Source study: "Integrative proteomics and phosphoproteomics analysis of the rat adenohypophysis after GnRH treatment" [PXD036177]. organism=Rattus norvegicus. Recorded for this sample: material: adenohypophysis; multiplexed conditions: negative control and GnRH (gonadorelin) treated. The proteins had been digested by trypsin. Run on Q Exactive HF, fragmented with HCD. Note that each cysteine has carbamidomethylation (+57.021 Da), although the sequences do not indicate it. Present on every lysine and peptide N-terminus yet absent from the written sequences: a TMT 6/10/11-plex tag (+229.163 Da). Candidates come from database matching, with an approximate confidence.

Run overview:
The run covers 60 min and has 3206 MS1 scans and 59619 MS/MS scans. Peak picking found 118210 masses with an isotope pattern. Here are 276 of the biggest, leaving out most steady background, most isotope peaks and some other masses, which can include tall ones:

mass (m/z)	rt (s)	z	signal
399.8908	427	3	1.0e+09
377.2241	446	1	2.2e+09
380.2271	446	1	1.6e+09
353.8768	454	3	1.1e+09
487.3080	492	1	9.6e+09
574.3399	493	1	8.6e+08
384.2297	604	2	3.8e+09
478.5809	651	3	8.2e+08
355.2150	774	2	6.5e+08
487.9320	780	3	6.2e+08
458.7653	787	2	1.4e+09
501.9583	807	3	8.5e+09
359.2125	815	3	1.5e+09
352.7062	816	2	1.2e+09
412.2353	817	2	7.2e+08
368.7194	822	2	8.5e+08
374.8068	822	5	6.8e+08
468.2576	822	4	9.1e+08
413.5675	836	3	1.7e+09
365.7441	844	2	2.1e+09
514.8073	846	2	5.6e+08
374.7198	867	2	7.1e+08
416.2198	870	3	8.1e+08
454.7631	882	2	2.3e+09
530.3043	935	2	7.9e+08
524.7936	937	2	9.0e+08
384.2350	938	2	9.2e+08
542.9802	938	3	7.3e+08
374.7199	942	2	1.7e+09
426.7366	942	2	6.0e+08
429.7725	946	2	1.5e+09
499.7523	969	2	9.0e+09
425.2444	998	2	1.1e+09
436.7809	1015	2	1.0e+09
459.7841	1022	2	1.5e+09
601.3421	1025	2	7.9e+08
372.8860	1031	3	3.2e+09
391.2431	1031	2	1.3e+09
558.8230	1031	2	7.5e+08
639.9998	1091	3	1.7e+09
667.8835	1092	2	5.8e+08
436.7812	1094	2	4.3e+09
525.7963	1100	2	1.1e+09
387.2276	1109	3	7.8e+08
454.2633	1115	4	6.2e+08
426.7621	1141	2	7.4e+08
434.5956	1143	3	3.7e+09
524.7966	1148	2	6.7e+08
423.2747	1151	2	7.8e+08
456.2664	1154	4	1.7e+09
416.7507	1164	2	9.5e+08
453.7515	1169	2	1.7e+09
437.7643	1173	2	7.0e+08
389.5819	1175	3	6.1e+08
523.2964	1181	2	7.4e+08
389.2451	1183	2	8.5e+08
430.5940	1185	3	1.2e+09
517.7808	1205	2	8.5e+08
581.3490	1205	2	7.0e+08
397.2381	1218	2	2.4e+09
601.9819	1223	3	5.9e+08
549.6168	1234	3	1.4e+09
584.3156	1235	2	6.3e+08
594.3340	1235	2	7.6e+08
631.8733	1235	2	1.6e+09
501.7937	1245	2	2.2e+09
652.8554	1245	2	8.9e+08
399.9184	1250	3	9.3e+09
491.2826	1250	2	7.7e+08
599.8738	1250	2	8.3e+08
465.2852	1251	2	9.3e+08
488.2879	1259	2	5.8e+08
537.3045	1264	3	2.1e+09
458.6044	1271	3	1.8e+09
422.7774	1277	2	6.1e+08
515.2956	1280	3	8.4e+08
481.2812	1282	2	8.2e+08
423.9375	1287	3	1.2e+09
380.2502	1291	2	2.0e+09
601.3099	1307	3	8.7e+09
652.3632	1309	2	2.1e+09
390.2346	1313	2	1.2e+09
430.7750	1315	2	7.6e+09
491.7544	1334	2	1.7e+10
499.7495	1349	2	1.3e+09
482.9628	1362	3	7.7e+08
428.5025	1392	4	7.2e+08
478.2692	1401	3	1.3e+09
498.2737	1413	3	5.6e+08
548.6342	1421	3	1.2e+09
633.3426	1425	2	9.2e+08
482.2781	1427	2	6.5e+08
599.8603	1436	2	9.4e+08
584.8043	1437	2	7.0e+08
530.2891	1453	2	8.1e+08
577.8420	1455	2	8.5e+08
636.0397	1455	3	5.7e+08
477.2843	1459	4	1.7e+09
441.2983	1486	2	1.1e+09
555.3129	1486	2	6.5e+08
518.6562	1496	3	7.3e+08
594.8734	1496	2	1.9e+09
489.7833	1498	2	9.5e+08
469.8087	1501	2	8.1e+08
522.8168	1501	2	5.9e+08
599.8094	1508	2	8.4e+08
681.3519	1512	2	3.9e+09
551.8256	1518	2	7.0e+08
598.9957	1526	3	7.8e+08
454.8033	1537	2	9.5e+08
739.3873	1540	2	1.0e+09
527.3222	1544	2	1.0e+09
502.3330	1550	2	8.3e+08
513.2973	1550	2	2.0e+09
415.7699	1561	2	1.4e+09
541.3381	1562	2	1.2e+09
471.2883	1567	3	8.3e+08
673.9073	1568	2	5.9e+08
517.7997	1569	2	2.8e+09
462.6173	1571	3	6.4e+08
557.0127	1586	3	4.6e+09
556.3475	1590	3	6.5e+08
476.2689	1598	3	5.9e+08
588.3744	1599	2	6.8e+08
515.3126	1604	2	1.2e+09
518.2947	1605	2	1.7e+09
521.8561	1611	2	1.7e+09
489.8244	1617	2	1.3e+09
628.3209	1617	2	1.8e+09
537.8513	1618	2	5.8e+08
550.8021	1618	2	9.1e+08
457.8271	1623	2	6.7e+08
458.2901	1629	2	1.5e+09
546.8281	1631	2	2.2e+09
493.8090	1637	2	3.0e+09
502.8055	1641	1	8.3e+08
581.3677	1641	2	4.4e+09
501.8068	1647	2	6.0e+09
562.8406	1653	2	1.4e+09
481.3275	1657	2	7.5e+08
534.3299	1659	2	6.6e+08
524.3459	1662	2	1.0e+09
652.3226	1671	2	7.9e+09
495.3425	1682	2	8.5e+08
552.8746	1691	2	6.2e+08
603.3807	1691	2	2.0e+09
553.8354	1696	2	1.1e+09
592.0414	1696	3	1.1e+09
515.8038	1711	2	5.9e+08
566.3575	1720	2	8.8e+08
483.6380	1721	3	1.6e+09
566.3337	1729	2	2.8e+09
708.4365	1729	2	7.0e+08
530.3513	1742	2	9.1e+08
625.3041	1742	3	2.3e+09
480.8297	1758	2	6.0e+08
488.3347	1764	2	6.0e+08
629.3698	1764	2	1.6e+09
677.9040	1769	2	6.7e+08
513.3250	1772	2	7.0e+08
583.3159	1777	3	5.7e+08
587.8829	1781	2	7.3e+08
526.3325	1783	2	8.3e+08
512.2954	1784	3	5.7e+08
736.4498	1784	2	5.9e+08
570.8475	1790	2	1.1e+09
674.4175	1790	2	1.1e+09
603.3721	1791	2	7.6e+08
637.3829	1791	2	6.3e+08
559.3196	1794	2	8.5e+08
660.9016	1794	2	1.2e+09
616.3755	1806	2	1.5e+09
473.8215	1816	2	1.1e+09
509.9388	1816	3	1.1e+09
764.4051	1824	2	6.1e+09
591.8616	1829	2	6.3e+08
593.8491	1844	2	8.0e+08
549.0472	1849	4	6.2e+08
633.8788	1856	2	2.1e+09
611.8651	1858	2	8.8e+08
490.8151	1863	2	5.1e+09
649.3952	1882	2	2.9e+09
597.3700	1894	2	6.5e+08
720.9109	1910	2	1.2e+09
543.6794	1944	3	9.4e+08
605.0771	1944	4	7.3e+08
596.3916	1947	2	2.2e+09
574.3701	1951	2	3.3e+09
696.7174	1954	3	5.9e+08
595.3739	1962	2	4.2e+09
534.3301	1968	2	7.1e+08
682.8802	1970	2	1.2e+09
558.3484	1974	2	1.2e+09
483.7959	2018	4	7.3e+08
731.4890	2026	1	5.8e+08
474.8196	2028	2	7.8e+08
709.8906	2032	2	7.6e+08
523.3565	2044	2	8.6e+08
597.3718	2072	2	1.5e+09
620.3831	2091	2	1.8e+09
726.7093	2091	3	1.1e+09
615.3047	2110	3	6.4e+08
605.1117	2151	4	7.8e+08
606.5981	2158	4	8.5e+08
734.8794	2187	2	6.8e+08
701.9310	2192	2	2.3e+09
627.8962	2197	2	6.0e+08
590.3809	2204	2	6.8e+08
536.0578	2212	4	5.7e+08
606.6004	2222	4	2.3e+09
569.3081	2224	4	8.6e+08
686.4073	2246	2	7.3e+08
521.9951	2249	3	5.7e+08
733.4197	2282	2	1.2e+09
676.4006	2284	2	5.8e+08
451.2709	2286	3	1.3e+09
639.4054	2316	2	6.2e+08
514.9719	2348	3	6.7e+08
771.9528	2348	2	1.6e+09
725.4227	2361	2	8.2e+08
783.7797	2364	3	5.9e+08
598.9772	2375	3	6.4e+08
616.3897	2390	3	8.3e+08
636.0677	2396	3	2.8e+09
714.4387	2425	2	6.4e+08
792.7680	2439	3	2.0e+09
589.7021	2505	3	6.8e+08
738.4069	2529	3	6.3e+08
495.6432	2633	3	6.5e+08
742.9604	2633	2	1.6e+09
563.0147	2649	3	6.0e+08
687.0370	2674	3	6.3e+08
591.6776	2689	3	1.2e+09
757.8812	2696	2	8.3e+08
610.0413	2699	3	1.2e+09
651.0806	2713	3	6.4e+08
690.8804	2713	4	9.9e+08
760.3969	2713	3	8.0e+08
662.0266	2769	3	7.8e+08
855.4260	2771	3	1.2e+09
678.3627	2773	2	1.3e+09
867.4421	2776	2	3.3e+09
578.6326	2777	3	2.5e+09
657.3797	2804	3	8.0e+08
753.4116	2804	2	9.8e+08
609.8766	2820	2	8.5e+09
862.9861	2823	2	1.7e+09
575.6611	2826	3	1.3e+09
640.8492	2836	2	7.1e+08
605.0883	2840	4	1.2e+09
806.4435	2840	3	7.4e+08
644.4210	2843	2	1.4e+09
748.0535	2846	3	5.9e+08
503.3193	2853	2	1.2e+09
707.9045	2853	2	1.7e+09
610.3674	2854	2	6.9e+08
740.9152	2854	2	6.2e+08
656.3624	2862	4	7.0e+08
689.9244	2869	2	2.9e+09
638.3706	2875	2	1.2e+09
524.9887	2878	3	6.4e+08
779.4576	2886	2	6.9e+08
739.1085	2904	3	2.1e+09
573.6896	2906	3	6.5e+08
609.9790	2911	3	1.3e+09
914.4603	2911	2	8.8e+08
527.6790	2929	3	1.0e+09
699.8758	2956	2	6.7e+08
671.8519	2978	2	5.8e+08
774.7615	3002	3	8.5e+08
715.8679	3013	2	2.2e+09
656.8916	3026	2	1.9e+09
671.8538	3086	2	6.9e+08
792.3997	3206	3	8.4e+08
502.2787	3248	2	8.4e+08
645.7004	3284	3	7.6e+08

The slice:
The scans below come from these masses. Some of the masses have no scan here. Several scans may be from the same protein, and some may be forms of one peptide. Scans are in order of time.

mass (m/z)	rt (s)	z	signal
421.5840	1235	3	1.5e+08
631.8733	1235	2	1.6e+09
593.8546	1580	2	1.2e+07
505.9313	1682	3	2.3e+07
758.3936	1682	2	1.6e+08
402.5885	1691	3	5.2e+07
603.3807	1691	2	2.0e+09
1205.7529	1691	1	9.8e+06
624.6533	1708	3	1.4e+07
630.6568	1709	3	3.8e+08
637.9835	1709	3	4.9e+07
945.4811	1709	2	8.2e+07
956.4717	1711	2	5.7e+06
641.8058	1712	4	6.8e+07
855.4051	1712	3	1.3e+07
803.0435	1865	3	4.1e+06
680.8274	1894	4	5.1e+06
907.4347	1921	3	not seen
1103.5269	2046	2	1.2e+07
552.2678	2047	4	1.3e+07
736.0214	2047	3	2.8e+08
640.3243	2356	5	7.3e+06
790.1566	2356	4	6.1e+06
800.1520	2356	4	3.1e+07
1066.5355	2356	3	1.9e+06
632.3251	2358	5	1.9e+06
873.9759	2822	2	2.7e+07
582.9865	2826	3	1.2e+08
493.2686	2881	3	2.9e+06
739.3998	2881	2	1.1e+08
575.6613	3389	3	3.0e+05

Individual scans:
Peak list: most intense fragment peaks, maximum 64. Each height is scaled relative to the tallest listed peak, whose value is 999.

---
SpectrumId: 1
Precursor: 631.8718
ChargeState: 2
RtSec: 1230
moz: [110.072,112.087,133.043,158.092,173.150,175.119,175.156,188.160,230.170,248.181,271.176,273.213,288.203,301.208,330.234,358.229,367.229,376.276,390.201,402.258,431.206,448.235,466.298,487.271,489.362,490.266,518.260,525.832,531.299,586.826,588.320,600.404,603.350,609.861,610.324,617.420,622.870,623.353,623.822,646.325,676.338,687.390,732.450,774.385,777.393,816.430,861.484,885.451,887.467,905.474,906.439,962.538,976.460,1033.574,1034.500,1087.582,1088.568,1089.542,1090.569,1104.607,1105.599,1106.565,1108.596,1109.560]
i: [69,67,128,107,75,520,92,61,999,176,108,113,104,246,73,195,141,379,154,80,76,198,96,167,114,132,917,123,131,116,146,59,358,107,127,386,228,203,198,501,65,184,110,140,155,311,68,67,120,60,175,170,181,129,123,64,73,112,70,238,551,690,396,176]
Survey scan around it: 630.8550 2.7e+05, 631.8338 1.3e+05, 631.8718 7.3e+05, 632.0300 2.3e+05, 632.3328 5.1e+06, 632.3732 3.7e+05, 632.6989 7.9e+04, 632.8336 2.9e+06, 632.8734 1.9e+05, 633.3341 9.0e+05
Annotation:
230.17	cleaved tag
273.21	a1
301.21	b1
376.28	y1
402.26	b2
489.36	y2
531.30	b3
617.42	y3
622.87	parent-H2O++
623.35	parent-NH3++
646.33	b4
732.45	y4
774.39	b5
861.48	y5
887.47	b6
962.54	y6
Top candidate: ATEDQLK [almost certain]
From: Albumin (Alb, P02770)

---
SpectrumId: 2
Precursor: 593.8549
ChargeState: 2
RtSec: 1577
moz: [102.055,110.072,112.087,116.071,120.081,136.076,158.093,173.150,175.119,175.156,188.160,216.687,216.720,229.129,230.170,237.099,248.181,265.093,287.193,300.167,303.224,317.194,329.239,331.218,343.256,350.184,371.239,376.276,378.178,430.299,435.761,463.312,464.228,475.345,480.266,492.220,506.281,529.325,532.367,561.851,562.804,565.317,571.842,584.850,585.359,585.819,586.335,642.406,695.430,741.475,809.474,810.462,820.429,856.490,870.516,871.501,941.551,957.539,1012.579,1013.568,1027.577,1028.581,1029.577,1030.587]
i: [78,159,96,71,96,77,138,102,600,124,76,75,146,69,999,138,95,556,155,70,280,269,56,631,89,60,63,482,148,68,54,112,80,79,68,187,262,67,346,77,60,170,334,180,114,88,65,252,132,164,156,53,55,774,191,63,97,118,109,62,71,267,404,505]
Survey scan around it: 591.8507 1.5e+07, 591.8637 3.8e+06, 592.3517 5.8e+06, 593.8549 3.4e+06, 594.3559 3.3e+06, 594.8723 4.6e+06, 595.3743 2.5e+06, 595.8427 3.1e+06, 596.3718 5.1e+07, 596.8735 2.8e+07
Annotation:
102.06	Imm-E
112.09	Imm-R-NH3
158.09	y1-NH3
175.12	y1
229.13	y2-NH3
230.17	cleaved tag
300.17	y3-NH3
303.22	a1
317.19	y3
331.22	b1
529.33	b3
584.85	parent-H2O++
642.41	b4
741.48	b5
856.49	y8
870.52	b6
941.55	b7
Top candidate: TPTLVEAAR [almost certain]
From: Albumin (Alb, P02770)

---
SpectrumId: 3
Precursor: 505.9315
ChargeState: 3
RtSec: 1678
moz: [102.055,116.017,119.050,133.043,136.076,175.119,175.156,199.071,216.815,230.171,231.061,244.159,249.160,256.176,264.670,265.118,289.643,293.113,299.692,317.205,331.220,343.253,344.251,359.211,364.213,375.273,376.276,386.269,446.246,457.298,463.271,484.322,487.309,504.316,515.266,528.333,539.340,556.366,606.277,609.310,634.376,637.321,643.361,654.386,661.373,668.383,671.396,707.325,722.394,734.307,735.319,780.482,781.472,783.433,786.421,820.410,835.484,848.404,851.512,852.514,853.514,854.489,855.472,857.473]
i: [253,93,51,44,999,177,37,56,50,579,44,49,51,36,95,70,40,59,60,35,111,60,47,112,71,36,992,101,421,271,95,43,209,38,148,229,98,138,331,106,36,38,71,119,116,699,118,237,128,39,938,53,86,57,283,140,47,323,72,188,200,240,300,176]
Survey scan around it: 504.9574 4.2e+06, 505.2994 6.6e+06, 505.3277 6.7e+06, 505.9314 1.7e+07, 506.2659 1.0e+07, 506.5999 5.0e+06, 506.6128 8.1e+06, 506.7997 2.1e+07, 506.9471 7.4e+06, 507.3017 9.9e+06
Annotation:
102.06	Imm-E
133.04	Imm-C(cam)
136.08	Imm-Y
230.17	cleaved tag
244.16	y2-H2O++
265.12	internal YE-CO
293.11	internal YE
331.22	b1
376.28	y1
446.25	b2
487.31	y2-H2O
606.28	b3
668.38	y3
707.33	a4
735.32	b4
781.47	y4
820.41	a5
848.40	b5
Top candidate: TN[Deamidated]CELYEK [almost certain]
From: Albumin (Alb, P02770)

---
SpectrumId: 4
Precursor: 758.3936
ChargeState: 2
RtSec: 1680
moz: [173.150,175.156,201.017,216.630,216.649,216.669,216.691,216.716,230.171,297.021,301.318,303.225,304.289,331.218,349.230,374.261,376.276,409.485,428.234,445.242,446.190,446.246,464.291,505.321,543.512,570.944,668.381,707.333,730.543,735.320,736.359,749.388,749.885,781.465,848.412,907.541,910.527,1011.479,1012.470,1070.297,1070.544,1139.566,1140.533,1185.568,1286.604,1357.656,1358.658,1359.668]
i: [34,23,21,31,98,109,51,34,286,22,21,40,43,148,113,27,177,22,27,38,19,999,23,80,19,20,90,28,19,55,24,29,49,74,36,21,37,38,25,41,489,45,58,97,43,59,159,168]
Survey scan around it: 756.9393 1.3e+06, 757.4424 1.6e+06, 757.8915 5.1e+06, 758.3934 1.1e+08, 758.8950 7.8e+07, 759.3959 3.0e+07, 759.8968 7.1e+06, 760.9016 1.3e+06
Same neutral mass as scan 3, at another charge and at about the same time. Shared peaks include scan 3's b1, b2, b4, b5, y1, y3 and y4.
Annotation:
230.17	cleaved tag
303.23	a1
331.22	b1
376.28	y1
428.23	b2-H2O
446.25	b2
505.32	y2
668.38	y3
735.32	b4
749.39	parent-H2O++
749.89	parent-NH3++
781.47	y4
848.41	b5
1011.48	b6
1070.54	y6
1185.57	y7
Top candidate: TN[Deamidated]CELYEK [almost certain]
From: Albumin (Alb, P02770)

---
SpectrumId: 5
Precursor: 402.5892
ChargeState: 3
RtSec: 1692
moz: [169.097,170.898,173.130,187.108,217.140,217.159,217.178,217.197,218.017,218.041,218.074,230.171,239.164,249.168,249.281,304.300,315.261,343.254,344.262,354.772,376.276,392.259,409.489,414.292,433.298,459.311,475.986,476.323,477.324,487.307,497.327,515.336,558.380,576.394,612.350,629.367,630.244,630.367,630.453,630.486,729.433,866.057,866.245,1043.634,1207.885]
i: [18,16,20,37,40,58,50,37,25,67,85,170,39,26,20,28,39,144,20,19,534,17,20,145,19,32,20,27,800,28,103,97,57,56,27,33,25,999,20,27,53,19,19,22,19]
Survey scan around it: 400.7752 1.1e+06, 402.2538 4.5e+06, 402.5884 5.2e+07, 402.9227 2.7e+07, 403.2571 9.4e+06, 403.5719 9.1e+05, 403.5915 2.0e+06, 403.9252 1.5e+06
Annotation:
230.17	cleaved tag
239.16	y2++
315.26	a1
343.25	b1
376.28	y1
414.29	b2
459.31	y2-H2O
477.32	y2
497.33	b3-H2O
515.34	b3
558.38	y3-H2O
576.39	y3
612.35	b4-H2O
630.37	b4
729.43	b5
Top candidate: LATDVTK [highly likely]
From: Albumin (Alb, P02770)

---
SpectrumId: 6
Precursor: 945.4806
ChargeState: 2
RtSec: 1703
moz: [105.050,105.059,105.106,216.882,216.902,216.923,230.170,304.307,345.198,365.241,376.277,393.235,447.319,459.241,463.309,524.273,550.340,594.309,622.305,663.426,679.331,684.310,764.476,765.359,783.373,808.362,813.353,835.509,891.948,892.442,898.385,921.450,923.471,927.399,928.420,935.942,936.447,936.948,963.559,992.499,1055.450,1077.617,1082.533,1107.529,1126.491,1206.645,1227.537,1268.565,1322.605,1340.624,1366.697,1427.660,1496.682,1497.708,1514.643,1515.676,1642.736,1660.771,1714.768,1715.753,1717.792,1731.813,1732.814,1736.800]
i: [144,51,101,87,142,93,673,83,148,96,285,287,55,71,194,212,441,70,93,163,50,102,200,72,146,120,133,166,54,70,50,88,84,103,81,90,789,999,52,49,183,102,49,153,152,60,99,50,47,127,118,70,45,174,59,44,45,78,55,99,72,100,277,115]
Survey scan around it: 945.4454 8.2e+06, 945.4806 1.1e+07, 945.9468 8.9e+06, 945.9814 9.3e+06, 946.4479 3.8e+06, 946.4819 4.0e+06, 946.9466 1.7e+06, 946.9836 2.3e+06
Annotation:
230.17	cleaved tag
365.24	a1
376.28	y1
393.24	b1
463.31	y2
524.27	b2
550.34	y3
663.43	y4
684.31	b3
764.48	y5
813.35	b4
835.51	y6
927.40	b5
963.56	y7
1055.45	b6
1077.62	y8
1126.49	b7
1206.65	y9
1227.54	b8
1322.61	b9-H2O
1340.62	b9
1366.70	y10
1427.66	b10
1496.68	b11-H2O
1497.71	y11
Top candidate: YMCENQATISSK [almost certain]
From: Albumin (Alb, P02770)

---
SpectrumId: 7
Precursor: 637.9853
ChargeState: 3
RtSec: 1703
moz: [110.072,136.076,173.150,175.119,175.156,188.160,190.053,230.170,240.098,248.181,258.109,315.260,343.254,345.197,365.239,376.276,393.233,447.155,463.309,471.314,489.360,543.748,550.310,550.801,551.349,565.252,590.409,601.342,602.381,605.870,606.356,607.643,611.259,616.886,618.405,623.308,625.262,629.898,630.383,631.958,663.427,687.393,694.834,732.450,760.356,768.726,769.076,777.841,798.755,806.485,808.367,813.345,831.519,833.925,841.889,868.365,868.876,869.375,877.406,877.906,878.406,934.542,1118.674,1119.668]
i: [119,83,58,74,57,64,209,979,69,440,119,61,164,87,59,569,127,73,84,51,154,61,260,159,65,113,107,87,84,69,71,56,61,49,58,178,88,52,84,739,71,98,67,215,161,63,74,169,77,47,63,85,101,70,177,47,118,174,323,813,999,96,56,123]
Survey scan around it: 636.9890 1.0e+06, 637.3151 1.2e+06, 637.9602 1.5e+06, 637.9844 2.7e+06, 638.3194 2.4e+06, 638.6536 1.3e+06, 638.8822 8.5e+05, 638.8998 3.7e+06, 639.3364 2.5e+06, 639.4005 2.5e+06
Annotation: no ion series assigned
Top candidate: none found

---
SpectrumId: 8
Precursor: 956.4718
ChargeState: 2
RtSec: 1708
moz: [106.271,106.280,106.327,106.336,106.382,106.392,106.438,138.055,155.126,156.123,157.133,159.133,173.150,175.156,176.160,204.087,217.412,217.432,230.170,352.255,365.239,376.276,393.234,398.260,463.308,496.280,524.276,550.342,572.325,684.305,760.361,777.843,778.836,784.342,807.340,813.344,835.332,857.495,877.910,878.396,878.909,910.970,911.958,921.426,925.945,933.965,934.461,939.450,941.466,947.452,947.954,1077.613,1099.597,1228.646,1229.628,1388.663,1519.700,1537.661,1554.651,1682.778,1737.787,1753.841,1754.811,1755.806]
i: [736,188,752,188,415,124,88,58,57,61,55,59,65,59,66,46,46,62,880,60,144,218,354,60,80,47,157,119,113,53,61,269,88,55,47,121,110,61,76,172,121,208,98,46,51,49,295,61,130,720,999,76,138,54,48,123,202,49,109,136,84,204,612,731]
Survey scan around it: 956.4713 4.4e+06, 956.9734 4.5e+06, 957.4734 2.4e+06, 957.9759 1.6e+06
Compared with scan 6, the neutral mass is about 21.98 Da heavier. The peaks in common include that scan's b1, b2, b3, y1, y2, y3 and y8. Shifted by that mass: that scan's b4 to 835.33, y9 to 1228.65, y10 to 1388.66, y11 to 1519.70.
Annotation:
230.17	cleaved tag
365.24	a1
376.28	y1
393.23	b1
463.31	y2
496.28	a2
524.28	b2
550.34	y3
684.31	b3
760.36	y11++
807.34	a4
835.33	b4
947.95	parent-NH3++
1077.61	y8
1228.65	y9
1388.66	y10
1519.70	y11
Top candidate: YMCENQATISSK with a sodium ion in place of a proton (+21.982 Da) (unlocalised) [highly likely]
From: Albumin (Alb, P02770)

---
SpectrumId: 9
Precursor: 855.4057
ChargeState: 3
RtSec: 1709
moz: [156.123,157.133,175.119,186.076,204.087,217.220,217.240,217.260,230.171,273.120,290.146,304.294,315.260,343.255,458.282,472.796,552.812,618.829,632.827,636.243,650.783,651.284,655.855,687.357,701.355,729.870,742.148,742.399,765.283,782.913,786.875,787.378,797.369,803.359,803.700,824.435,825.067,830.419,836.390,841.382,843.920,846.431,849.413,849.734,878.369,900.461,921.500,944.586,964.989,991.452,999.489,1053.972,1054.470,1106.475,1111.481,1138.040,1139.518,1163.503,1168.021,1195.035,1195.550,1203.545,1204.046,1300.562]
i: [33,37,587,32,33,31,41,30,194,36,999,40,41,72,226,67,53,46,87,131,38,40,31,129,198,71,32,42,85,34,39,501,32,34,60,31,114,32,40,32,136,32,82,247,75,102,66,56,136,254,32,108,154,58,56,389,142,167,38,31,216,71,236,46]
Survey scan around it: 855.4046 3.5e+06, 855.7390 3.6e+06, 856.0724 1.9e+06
Annotation:
175.12	y1
230.17	cleaved tag
273.12	y2-NH3
290.15	y2
315.26	a1
343.26	b1
458.28	b2
472.80	b4++
552.81	b5++
632.83	b6++
636.24	y5
650.78	y11++
651.28	y11++ isotope
701.36	b7++
729.87	b8++
765.28	y6
787.38	b9++
843.92	b10++
849.73	parent-NH3+++
878.37	y7
900.46	b11++
944.59	b4
964.99	b12++
991.45	y8
1053.97	y15++
1054.47	y15++ isotope
1106.48	y9
1111.48	y16++
1138.04	b15++
1163.50	y10
1195.55	b16++
1300.56	y11
Top candidate: IN[Deamidated]KECCHGDLLECADDR [almost certain]
From: Albumin (Alb, P02770)

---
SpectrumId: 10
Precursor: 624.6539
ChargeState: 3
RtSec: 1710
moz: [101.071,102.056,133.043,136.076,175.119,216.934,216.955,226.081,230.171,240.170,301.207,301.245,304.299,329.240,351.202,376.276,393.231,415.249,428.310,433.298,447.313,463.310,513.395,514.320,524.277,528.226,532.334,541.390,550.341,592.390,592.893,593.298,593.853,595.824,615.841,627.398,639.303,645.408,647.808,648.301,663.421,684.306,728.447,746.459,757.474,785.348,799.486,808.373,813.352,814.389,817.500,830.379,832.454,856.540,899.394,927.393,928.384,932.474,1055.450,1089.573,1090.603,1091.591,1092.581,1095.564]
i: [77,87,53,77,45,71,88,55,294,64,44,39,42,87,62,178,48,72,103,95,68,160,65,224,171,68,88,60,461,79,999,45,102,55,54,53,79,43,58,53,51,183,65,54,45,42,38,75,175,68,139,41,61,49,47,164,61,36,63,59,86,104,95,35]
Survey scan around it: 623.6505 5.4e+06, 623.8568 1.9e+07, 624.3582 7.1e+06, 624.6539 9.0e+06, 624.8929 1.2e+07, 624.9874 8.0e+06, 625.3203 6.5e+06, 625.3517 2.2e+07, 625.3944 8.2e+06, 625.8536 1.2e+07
Compared with scan 6, the neutral mass is about 18.01 Da lighter. The peaks in common include scan 6's b3, b4, b5, b6, y1, y2, y3 and y4. Moved by the same mass: that scan's y5 to 746.46, y6 to 817.50.
Annotation:
101.07	Imm-Q
102.06	Imm-E
133.04	Imm-C(cam)
136.08	Imm-Y
230.17	cleaved tag
376.28	y1
393.23	b1
463.31	y2
524.28	b2
532.33	y3-H2O
550.34	y3
645.41	y4-H2O
663.42	y4
684.31	b3
728.45	y5-H2O
746.46	y5
799.49	y6-H2O
813.35	b4
817.50	y6
899.39	a5
927.39	b5
1055.45	b6
Top candidate: YMCENQAT[Dehydrated]ISSK [more likely than not] or YMCENQATIS[Dehydrated]SK [less likely]
The fragments leave the site open.
From: Albumin (Alb, P02770)

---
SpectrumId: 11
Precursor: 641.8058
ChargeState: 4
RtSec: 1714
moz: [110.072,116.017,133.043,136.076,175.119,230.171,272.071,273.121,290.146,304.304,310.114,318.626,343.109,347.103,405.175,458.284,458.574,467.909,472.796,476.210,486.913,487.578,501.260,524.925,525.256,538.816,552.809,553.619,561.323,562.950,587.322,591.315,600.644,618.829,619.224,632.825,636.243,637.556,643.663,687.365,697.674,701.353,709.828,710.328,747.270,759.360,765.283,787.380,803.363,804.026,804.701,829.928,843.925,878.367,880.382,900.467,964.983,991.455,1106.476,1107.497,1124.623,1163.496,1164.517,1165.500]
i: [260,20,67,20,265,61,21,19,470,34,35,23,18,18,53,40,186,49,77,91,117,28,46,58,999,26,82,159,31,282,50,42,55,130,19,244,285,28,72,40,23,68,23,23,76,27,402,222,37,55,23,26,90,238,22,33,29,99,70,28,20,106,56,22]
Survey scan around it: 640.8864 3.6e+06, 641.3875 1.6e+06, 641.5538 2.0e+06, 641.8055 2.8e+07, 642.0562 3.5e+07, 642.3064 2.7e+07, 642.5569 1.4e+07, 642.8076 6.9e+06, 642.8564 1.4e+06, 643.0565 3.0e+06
The same neutral mass as scan 9, in a different charge state and at about the same time. Recurring here: that scan's y1, y2, y5, y6, y7, y8, y9 and y10.
Annotation:
110.07	Imm-H
133.04	Imm-C(cam)
175.12	y1
230.17	cleaved tag
273.12	y2-NH3
290.15	y2
310.11	y5-NH3++
318.63	y5++
347.10	internal CAD
405.18	y3
458.28	b2
467.91	b7+++
472.80	b4++
476.21	y4
486.91	b8+++
525.26	b9+++
552.81	b5++
562.95	b10+++
600.64	b11+++
619.22	y5-NH3
632.83	b6++
636.24	y5
637.56	parent-NH3++++
643.66	b12+++
701.35	b7++
747.27	y6-H2O
765.28	y6
787.38	b9++
843.93	b10++
878.37	y7
900.47	b11++
964.98	b12++
991.46	y8
1106.48	y9
1163.50	y10
Top candidate: IN[Deamidated]KECCHGDLLECADDR [highly likely]
From: Albumin (Alb, P02770)

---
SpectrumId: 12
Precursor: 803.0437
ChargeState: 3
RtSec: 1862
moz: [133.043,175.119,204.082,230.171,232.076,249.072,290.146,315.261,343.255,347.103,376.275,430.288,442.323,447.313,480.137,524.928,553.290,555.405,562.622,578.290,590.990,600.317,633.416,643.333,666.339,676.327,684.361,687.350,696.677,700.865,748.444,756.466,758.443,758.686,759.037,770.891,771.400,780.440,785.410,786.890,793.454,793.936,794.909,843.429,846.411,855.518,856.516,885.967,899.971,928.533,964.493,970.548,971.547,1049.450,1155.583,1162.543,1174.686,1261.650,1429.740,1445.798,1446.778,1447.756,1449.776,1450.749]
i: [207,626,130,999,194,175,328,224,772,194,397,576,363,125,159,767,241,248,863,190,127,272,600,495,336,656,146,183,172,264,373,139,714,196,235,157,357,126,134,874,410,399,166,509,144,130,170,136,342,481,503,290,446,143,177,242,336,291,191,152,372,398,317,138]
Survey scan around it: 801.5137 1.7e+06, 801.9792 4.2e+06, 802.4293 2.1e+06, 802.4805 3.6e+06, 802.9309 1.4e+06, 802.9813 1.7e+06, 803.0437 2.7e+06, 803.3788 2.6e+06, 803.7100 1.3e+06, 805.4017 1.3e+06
Annotation:
133.04	Imm-C(cam)
230.17	cleaved tag
249.07	y2
315.26	a1
343.26	b1
480.14	y4
700.87	b7++
786.89	b9++
843.43	b10++
899.97	b11++
964.49	b12++
Top candidate: INKECCHGDLLECADD [highly likely]
From: Albumin (Alb, P02770)

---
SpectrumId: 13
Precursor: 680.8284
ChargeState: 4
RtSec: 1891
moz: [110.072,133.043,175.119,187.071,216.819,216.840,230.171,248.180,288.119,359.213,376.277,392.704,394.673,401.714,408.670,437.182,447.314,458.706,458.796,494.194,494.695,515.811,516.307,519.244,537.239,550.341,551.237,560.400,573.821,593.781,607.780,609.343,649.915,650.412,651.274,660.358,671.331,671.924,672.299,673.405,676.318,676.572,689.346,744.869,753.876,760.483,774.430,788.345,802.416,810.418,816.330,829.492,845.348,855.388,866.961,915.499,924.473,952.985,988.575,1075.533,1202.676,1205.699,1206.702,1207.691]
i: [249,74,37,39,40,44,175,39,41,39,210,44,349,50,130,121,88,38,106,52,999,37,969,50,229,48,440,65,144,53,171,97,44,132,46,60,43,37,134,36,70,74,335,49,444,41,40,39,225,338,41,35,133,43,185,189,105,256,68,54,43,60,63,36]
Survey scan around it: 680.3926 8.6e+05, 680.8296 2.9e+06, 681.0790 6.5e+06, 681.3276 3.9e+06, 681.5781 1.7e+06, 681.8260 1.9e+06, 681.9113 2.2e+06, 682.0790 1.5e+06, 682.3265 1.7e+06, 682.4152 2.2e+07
Annotation:
110.07	Imm-H
133.04	Imm-C(cam)
187.07	internal AD
230.17	cleaved tag
359.21	b1
376.28	y1
408.67	b4++
437.18	b5++
447.31	y2
458.80	y6++
494.70	b6++
516.31	y7++
519.24	b2
551.24	b7++
560.40	y3
573.82	y8++
607.78	b8++
609.34	y9++
651.27	a3
672.30	b9++
676.57	parent-NH3++++
744.87	y11-H2O++
753.88	y11++
760.48	y5
788.35	a4
810.42	y12++
816.33	b4
845.35	b12++
866.96	y13++
924.47	y14++
952.99	y15++
Top candidate: ECCHGDLLECADDRAELAK [almost certain]
From: Albumin (Alb, P02770)

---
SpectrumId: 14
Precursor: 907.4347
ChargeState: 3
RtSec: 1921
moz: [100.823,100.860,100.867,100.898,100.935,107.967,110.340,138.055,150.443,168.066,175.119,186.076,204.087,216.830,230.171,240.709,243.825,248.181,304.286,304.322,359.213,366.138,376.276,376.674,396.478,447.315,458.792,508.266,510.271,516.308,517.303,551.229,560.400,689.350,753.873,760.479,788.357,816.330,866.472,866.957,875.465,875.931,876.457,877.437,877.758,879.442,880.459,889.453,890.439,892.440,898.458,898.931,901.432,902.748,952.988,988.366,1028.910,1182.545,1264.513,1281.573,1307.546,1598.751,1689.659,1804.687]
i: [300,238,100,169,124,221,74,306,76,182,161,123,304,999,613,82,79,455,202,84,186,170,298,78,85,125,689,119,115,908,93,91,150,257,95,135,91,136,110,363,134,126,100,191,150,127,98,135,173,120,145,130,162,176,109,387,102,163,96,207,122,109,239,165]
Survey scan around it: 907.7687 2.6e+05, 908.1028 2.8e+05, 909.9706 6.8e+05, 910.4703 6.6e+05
Same neutral mass as scan 13, at another charge and at about the same time. Recurring here: scan 13's y2, y3, y5, y6++, y7++, y11++, y13++ and y15++.
Annotation:
230.17	cleaved tag
359.21	b1
376.28	y1
447.32	y2
458.79	y6++
516.31	y7++
551.23	b7++
560.40	y3
689.35	y10++
753.87	y11++
760.48	y5
816.33	b4
866.96	y13++
901.43	parent-H2O+++
952.99	y15++
988.37	b6
1689.66	b12
1804.69	b13
Top candidate: ECCHGDLLECADDRAELAK [almost certain]
From: Albumin (Alb, P02770)

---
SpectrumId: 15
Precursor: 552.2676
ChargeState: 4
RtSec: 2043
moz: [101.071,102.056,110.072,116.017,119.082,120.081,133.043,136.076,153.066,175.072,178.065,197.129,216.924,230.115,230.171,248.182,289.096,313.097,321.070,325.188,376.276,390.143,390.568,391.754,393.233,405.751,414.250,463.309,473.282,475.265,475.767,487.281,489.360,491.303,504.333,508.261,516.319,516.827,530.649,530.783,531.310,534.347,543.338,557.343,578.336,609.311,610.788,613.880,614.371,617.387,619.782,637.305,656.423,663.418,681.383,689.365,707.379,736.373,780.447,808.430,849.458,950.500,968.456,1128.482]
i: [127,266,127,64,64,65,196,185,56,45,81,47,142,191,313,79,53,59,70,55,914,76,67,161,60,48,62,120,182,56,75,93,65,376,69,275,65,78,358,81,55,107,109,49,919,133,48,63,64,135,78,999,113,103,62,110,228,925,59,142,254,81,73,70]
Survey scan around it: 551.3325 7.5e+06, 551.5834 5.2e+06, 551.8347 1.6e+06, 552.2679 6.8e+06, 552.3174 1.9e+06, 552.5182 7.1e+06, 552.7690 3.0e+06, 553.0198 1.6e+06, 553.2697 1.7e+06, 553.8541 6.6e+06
Annotation:
101.07	Imm-Q
102.06	Imm-E
133.04	Imm-C(cam)
136.08	Imm-Y
230.12	internal TQ
230.17	cleaved tag
289.10	internal QC
321.07	internal CC
376.28	y1
390.14	internal TQC
393.23	b1
491.30	y2
508.26	b2
578.34	y3
609.31	a3
637.31	b3
689.37	y4-H2O
707.38	y4
736.37	b4
808.43	y5
849.46	b5
950.50	b6
968.46	y6
1128.48	y7
Top candidate: YN[Deamidated]EVLTQCCTESDK [almost certain]
From: Albumin (Alb, P02770)

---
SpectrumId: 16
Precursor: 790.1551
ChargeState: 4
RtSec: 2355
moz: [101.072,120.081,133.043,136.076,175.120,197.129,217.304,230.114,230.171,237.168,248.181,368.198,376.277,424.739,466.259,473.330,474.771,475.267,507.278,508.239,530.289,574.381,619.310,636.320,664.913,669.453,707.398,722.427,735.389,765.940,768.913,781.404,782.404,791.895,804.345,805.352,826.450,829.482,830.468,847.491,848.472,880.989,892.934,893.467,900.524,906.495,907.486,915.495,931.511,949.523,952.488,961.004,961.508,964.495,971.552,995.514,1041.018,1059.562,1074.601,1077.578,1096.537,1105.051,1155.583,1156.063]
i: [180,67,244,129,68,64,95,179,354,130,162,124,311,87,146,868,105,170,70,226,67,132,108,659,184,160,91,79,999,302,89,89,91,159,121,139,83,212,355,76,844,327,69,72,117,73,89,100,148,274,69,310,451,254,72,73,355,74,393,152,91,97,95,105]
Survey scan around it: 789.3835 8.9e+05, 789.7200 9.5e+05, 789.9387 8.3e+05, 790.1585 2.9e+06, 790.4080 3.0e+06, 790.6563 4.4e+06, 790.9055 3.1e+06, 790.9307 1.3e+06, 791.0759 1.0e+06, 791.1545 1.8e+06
Annotation: no ion series assigned
Top candidate: no confident match

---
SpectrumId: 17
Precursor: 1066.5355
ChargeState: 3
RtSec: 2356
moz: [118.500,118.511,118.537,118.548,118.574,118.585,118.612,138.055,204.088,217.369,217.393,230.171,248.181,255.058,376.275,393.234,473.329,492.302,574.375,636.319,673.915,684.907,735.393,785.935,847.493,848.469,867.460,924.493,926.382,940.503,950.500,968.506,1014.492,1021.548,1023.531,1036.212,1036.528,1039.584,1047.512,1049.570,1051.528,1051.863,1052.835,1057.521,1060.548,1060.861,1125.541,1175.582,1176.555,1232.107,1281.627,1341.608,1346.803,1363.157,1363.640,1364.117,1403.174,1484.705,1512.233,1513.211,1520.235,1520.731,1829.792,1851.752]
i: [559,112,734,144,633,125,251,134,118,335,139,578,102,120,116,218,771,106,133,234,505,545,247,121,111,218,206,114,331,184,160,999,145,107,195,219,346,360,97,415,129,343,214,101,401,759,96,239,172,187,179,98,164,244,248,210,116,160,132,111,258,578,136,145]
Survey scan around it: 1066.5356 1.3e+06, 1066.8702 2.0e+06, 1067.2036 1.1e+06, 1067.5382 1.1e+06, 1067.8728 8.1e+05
Annotation:
230.17	cleaved tag
376.28	y1
393.23	b1
473.33	y2
574.38	y3
636.32	b3
673.92	y8++
735.39	b4
785.94	y10++
847.49	y5
848.47	b5
1060.86	parent-NH3+++
1232.11	y17++
1281.63	y18++
1403.17	y20++
1851.75	b13
Top candidate: YNEVLTQCCTESDKAACLTPK and a sodium ion in place of a proton (+21.982 Da), position not fixed by the fragments [highly likely]
From: Albumin (Alb, P02770)

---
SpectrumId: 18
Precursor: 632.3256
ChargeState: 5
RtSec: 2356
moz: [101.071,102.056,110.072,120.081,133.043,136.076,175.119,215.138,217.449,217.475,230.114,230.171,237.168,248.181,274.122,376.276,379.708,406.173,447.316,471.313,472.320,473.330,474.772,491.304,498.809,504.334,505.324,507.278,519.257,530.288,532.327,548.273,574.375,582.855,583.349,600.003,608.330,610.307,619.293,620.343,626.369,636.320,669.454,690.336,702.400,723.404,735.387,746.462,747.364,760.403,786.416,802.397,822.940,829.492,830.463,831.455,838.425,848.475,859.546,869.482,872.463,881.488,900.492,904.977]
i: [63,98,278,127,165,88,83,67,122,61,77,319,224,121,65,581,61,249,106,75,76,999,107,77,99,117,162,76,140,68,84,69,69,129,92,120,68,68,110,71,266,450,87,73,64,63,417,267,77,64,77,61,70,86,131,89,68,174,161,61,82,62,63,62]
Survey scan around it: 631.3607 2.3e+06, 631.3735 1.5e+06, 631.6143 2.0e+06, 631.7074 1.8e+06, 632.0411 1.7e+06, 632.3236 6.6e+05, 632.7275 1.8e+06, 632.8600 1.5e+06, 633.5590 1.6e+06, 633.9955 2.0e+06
Annotation:
101.07	Imm-Q
102.06	Imm-E
133.04	Imm-C(cam)
136.08	Imm-Y
215.14	internal LT
230.17	cleaved tag
237.17	y2++
274.12	internal CL
376.28	y1
473.33	y2
507.28	b2
574.38	y3
608.33	a3
619.29	b3-NH3
636.32	b3
669.45	y4-H2O
735.39	b4
830.46	b5-H2O
831.46	b5-NH3
848.48	b5
Top candidate: YNEVLT[Dehydrated]QCCTESDKAACLTPK [less likely] or YNEVLTQCCTESDKAACLT[Dehydrated]PK [less likely]
The fragments leave the site open.
From: Albumin (Alb, P02770), if the peptide is right

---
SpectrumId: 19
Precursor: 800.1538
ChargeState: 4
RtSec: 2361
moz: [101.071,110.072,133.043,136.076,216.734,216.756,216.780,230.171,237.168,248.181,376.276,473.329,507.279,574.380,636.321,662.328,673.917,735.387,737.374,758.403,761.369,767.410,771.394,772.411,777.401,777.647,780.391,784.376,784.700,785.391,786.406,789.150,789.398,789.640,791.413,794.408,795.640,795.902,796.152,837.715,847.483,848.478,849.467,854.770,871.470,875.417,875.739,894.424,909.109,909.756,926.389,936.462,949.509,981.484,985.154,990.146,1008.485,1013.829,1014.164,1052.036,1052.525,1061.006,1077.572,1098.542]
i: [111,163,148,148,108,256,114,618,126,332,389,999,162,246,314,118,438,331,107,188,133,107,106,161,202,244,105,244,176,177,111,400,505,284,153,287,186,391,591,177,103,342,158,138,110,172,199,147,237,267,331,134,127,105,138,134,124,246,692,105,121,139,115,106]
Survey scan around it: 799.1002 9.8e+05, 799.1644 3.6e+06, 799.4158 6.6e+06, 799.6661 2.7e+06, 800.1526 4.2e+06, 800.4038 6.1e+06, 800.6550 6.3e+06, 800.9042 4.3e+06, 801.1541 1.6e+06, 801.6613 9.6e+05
The same neutral mass as scan 17, in a different charge state and at about the same time. A modification may sit on another residue here, which would move the fragments between the two sites. Shared peaks include that scan's b3, b4, b5, y1, y2, y3, y5 and y8++.
Annotation:
101.07	Imm-Q
133.04	Imm-C(cam)
136.08	Imm-Y
230.17	cleaved tag
237.17	y2++
376.28	y1
473.33	y2
507.28	b2
574.38	y3
636.32	b3
673.92	y8++
735.39	b4
795.64	parent-H2O++++
795.90	parent-NH3++++
796.15	parent-NH3++++ isotope
847.48	y5
848.48	b5
854.77	y18+++
949.51	b6
1061.01	y14++
1077.57	b7
Top candidate: YNEVLTQCCTESDKAACLTPK with a sodium ion in place of a proton (+21.982 Da); the site is not settled [highly likely]
From: Albumin (Alb, P02770)

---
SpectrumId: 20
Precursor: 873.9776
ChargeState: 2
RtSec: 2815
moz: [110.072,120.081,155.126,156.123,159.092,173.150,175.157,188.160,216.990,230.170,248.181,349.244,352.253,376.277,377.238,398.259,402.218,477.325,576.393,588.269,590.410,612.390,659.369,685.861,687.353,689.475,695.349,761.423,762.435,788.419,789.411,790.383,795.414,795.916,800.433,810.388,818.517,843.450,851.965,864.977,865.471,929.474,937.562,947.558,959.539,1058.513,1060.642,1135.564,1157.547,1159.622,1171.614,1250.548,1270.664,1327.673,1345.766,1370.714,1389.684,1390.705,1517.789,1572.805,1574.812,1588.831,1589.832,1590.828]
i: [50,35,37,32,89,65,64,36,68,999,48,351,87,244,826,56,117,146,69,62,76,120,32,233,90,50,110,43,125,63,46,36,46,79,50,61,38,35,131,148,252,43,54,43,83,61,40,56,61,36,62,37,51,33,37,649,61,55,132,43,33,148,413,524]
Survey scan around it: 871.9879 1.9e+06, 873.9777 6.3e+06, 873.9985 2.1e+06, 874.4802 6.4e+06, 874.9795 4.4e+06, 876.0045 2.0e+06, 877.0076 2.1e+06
Annotation:
120.08	Imm-F
230.17	cleaved tag
349.24	a1
376.28	y1
377.24	b1
477.33	y2
590.41	y3
659.37	b4
685.86	y10++
788.42	b5
864.98	parent-H2O++
865.47	parent-NH3++
959.54	y6
1157.55	b8
1159.62	y8
1370.71	y10
Top candidate: FPNAEFAEITK plus a sodium ion in place of a proton (+21.982 Da), site not determined [highly likely]
From: Albumin (Alb, P02770)

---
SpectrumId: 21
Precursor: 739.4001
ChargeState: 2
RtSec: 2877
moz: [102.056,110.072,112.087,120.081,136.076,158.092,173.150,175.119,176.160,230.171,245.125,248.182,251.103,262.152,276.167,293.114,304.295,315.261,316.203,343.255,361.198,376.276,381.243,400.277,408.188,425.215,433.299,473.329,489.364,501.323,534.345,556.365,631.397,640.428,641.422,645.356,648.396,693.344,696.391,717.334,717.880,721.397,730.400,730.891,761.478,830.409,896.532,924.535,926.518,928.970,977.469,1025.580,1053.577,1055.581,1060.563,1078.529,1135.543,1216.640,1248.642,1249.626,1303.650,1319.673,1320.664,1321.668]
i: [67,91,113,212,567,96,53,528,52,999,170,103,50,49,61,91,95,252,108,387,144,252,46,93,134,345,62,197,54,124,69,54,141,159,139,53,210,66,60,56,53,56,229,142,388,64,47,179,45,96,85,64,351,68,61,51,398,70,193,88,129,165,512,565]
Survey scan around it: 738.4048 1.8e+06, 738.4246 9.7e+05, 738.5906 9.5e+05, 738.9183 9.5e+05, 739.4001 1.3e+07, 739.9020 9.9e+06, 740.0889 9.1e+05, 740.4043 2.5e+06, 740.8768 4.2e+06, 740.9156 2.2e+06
Annotation:
102.06	Imm-E
112.09	Imm-R-NH3
120.08	Imm-F
136.08	Imm-Y
158.09	y1-NH3
175.12	y1
230.17	cleaved tag
245.13	y2-NH3
251.10	internal YS
262.15	y2
293.11	internal YE
315.26	a1
343.26	b1
400.28	b2
408.19	y3-NH3
425.22	y3
473.33	a3
501.32	b3
648.40	b4
717.33	y5
730.40	parent-H2O++
730.89	parent-NH3++
761.48	b5
830.41	y6
924.54	b6
977.47	y7
1053.58	b7
1078.53	y8
1135.54	y9
1216.64	b8
Top candidate: LGTFLYEYSR [almost certain]
From: Albumin (Alb, P02770)

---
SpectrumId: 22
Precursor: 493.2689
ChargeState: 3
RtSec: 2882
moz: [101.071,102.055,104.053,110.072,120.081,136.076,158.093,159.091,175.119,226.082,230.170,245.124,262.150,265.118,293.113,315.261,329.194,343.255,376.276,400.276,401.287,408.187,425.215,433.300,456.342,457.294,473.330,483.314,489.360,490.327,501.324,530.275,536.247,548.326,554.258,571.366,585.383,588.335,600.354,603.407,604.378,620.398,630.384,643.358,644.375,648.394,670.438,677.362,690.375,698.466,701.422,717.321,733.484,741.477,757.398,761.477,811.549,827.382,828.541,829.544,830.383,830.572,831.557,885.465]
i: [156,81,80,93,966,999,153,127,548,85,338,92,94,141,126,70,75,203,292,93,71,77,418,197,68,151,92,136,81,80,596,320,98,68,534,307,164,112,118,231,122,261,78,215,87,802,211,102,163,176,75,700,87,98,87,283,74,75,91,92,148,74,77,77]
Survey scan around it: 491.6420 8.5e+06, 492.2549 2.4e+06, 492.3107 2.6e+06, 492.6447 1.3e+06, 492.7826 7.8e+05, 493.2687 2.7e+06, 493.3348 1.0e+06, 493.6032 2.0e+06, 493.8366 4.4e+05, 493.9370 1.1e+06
The same neutral mass as scan 21, at another charge and at about the same time. Shared peaks include that scan's b2, b3, b4, b5, y1, y2, y3 and y5.
Annotation:
102.06	Imm-E
120.08	Imm-F
136.08	Imm-Y
158.09	y1-NH3
175.12	y1
230.17	cleaved tag
245.12	y2-NH3
262.15	y2
265.12	internal YE-CO
293.11	internal YE
315.26	a1
343.26	b1
400.28	b2
408.19	y3-NH3
425.22	y3
473.33	a3
483.31	b3-H2O
501.32	b3
536.25	y4-H2O
554.26	y4
620.40	a4
630.38	b4-H2O
648.39	b4
717.32	y5
733.48	a5
761.48	b5
Top candidate: LGTFLYEYSR [almost certain]
From: Albumin (Alb, P02770)

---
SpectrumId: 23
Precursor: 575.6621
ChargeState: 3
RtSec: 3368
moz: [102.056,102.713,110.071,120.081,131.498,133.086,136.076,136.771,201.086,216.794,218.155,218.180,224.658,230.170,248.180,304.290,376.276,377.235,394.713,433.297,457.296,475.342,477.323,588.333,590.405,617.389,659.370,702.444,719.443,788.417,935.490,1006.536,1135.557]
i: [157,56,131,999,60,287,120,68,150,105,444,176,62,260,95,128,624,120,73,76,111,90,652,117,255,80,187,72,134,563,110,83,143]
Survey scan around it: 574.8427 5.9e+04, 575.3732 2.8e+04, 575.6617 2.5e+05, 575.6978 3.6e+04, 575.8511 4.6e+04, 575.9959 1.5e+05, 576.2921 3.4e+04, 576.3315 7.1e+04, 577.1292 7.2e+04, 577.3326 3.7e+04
Against scan 20, this peptide measures about 21.98 Da lighter. The peaks in common include scan 20's b1, b4, b5, y1, y2 and y3. Shifted by that mass: scan 20's b8 to 1135.56.
Annotation:
102.06	Imm-E
120.08	Imm-F
201.09	internal AE
230.17	cleaved tag
376.28	y1
377.24	b1
477.32	y2
588.33	b3
590.41	y3
659.37	b4
719.44	y4
788.42	b5
935.49	b6
1006.54	b7
1135.56	b8
Top candidate: FPNAEFAEITK [almost certain]
From: Albumin (Alb, P02770)

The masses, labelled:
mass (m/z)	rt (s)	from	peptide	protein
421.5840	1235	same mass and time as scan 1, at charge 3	ATEDQLK	Alb
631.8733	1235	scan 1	ATEDQLK	Alb
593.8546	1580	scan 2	TPTLVEAAR	Alb
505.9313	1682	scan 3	TN[Deamidated]CELYEK	Alb
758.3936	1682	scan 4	TN[Deamidated]CELYEK	Alb
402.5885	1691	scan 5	LATDVTK	Alb
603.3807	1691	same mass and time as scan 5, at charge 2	LATDVTK	Alb
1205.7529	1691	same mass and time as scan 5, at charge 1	LATDVTK	Alb
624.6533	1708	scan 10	YMCENQAT[Dehydrated]ISSK (site uncertain)	Alb
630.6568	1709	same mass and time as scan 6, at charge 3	YMCENQATISSK	Alb
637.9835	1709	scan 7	unknown	-
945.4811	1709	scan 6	YMCENQATISSK	Alb
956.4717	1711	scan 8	YMCENQATISSK, carrying a sodium ion in place of a proton (+21.982 Da) at an undetermined site	Alb
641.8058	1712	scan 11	IN[Deamidated]KECCHGDLLECADDR	Alb
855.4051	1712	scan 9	IN[Deamidated]KECCHGDLLECADDR	Alb
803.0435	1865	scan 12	INKECCHGDLLECADD	Alb
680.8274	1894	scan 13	ECCHGDLLECADDRAELAK	Alb
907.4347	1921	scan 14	ECCHGDLLECADDRAELAK	Alb
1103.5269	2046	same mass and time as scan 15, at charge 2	YN[Deamidated]EVLTQCCTESDK	Alb
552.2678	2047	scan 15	YN[Deamidated]EVLTQCCTESDK	Alb
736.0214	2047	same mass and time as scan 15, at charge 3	YN[Deamidated]EVLTQCCTESDK	Alb
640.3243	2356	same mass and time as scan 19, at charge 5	YNEVLTQCCTESDKAACLTPK plus a sodium ion in place of a proton (+21.982 Da), site not determined	Alb
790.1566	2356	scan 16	unknown	-
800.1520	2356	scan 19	YNEVLTQCCTESDKAACLTPK, carrying a sodium ion in place of a proton (+21.982 Da) at an undetermined site	Alb
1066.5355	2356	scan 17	YNEVLTQCCTESDKAACLTPK + a sodium ion in place of a proton (+21.982 Da) (site open)	Alb
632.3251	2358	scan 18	YNEVLT[Dehydrated]QCCTESDKAACLTPK (only a guess)	Alb, if the peptide is right
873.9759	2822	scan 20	FPNAEFAEITK + a sodium ion in place of a proton (+21.982 Da) (site open)	Alb
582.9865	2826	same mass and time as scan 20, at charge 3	FPNAEFAEITK with a sodium ion in place of a proton (+21.982 Da); the site is not settled	Alb
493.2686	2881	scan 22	LGTFLYEYSR	Alb
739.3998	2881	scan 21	LGTFLYEYSR	Alb
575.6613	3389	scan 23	FPNAEFAEITK	Alb

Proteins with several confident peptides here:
- Scans 1, 2, 3, 4, 5, 6, 8, 9, 10, 11, 12, 13, 14, 15, 17, 19, 20, 21, 22 and 23: 12 peptides of Albumin (Alb, P02770). These scans cover residues 185-205, 247-298, 351-360, 414-421, 444-452 and 563-569 of its 608 residues. Scan 18 may belong here too.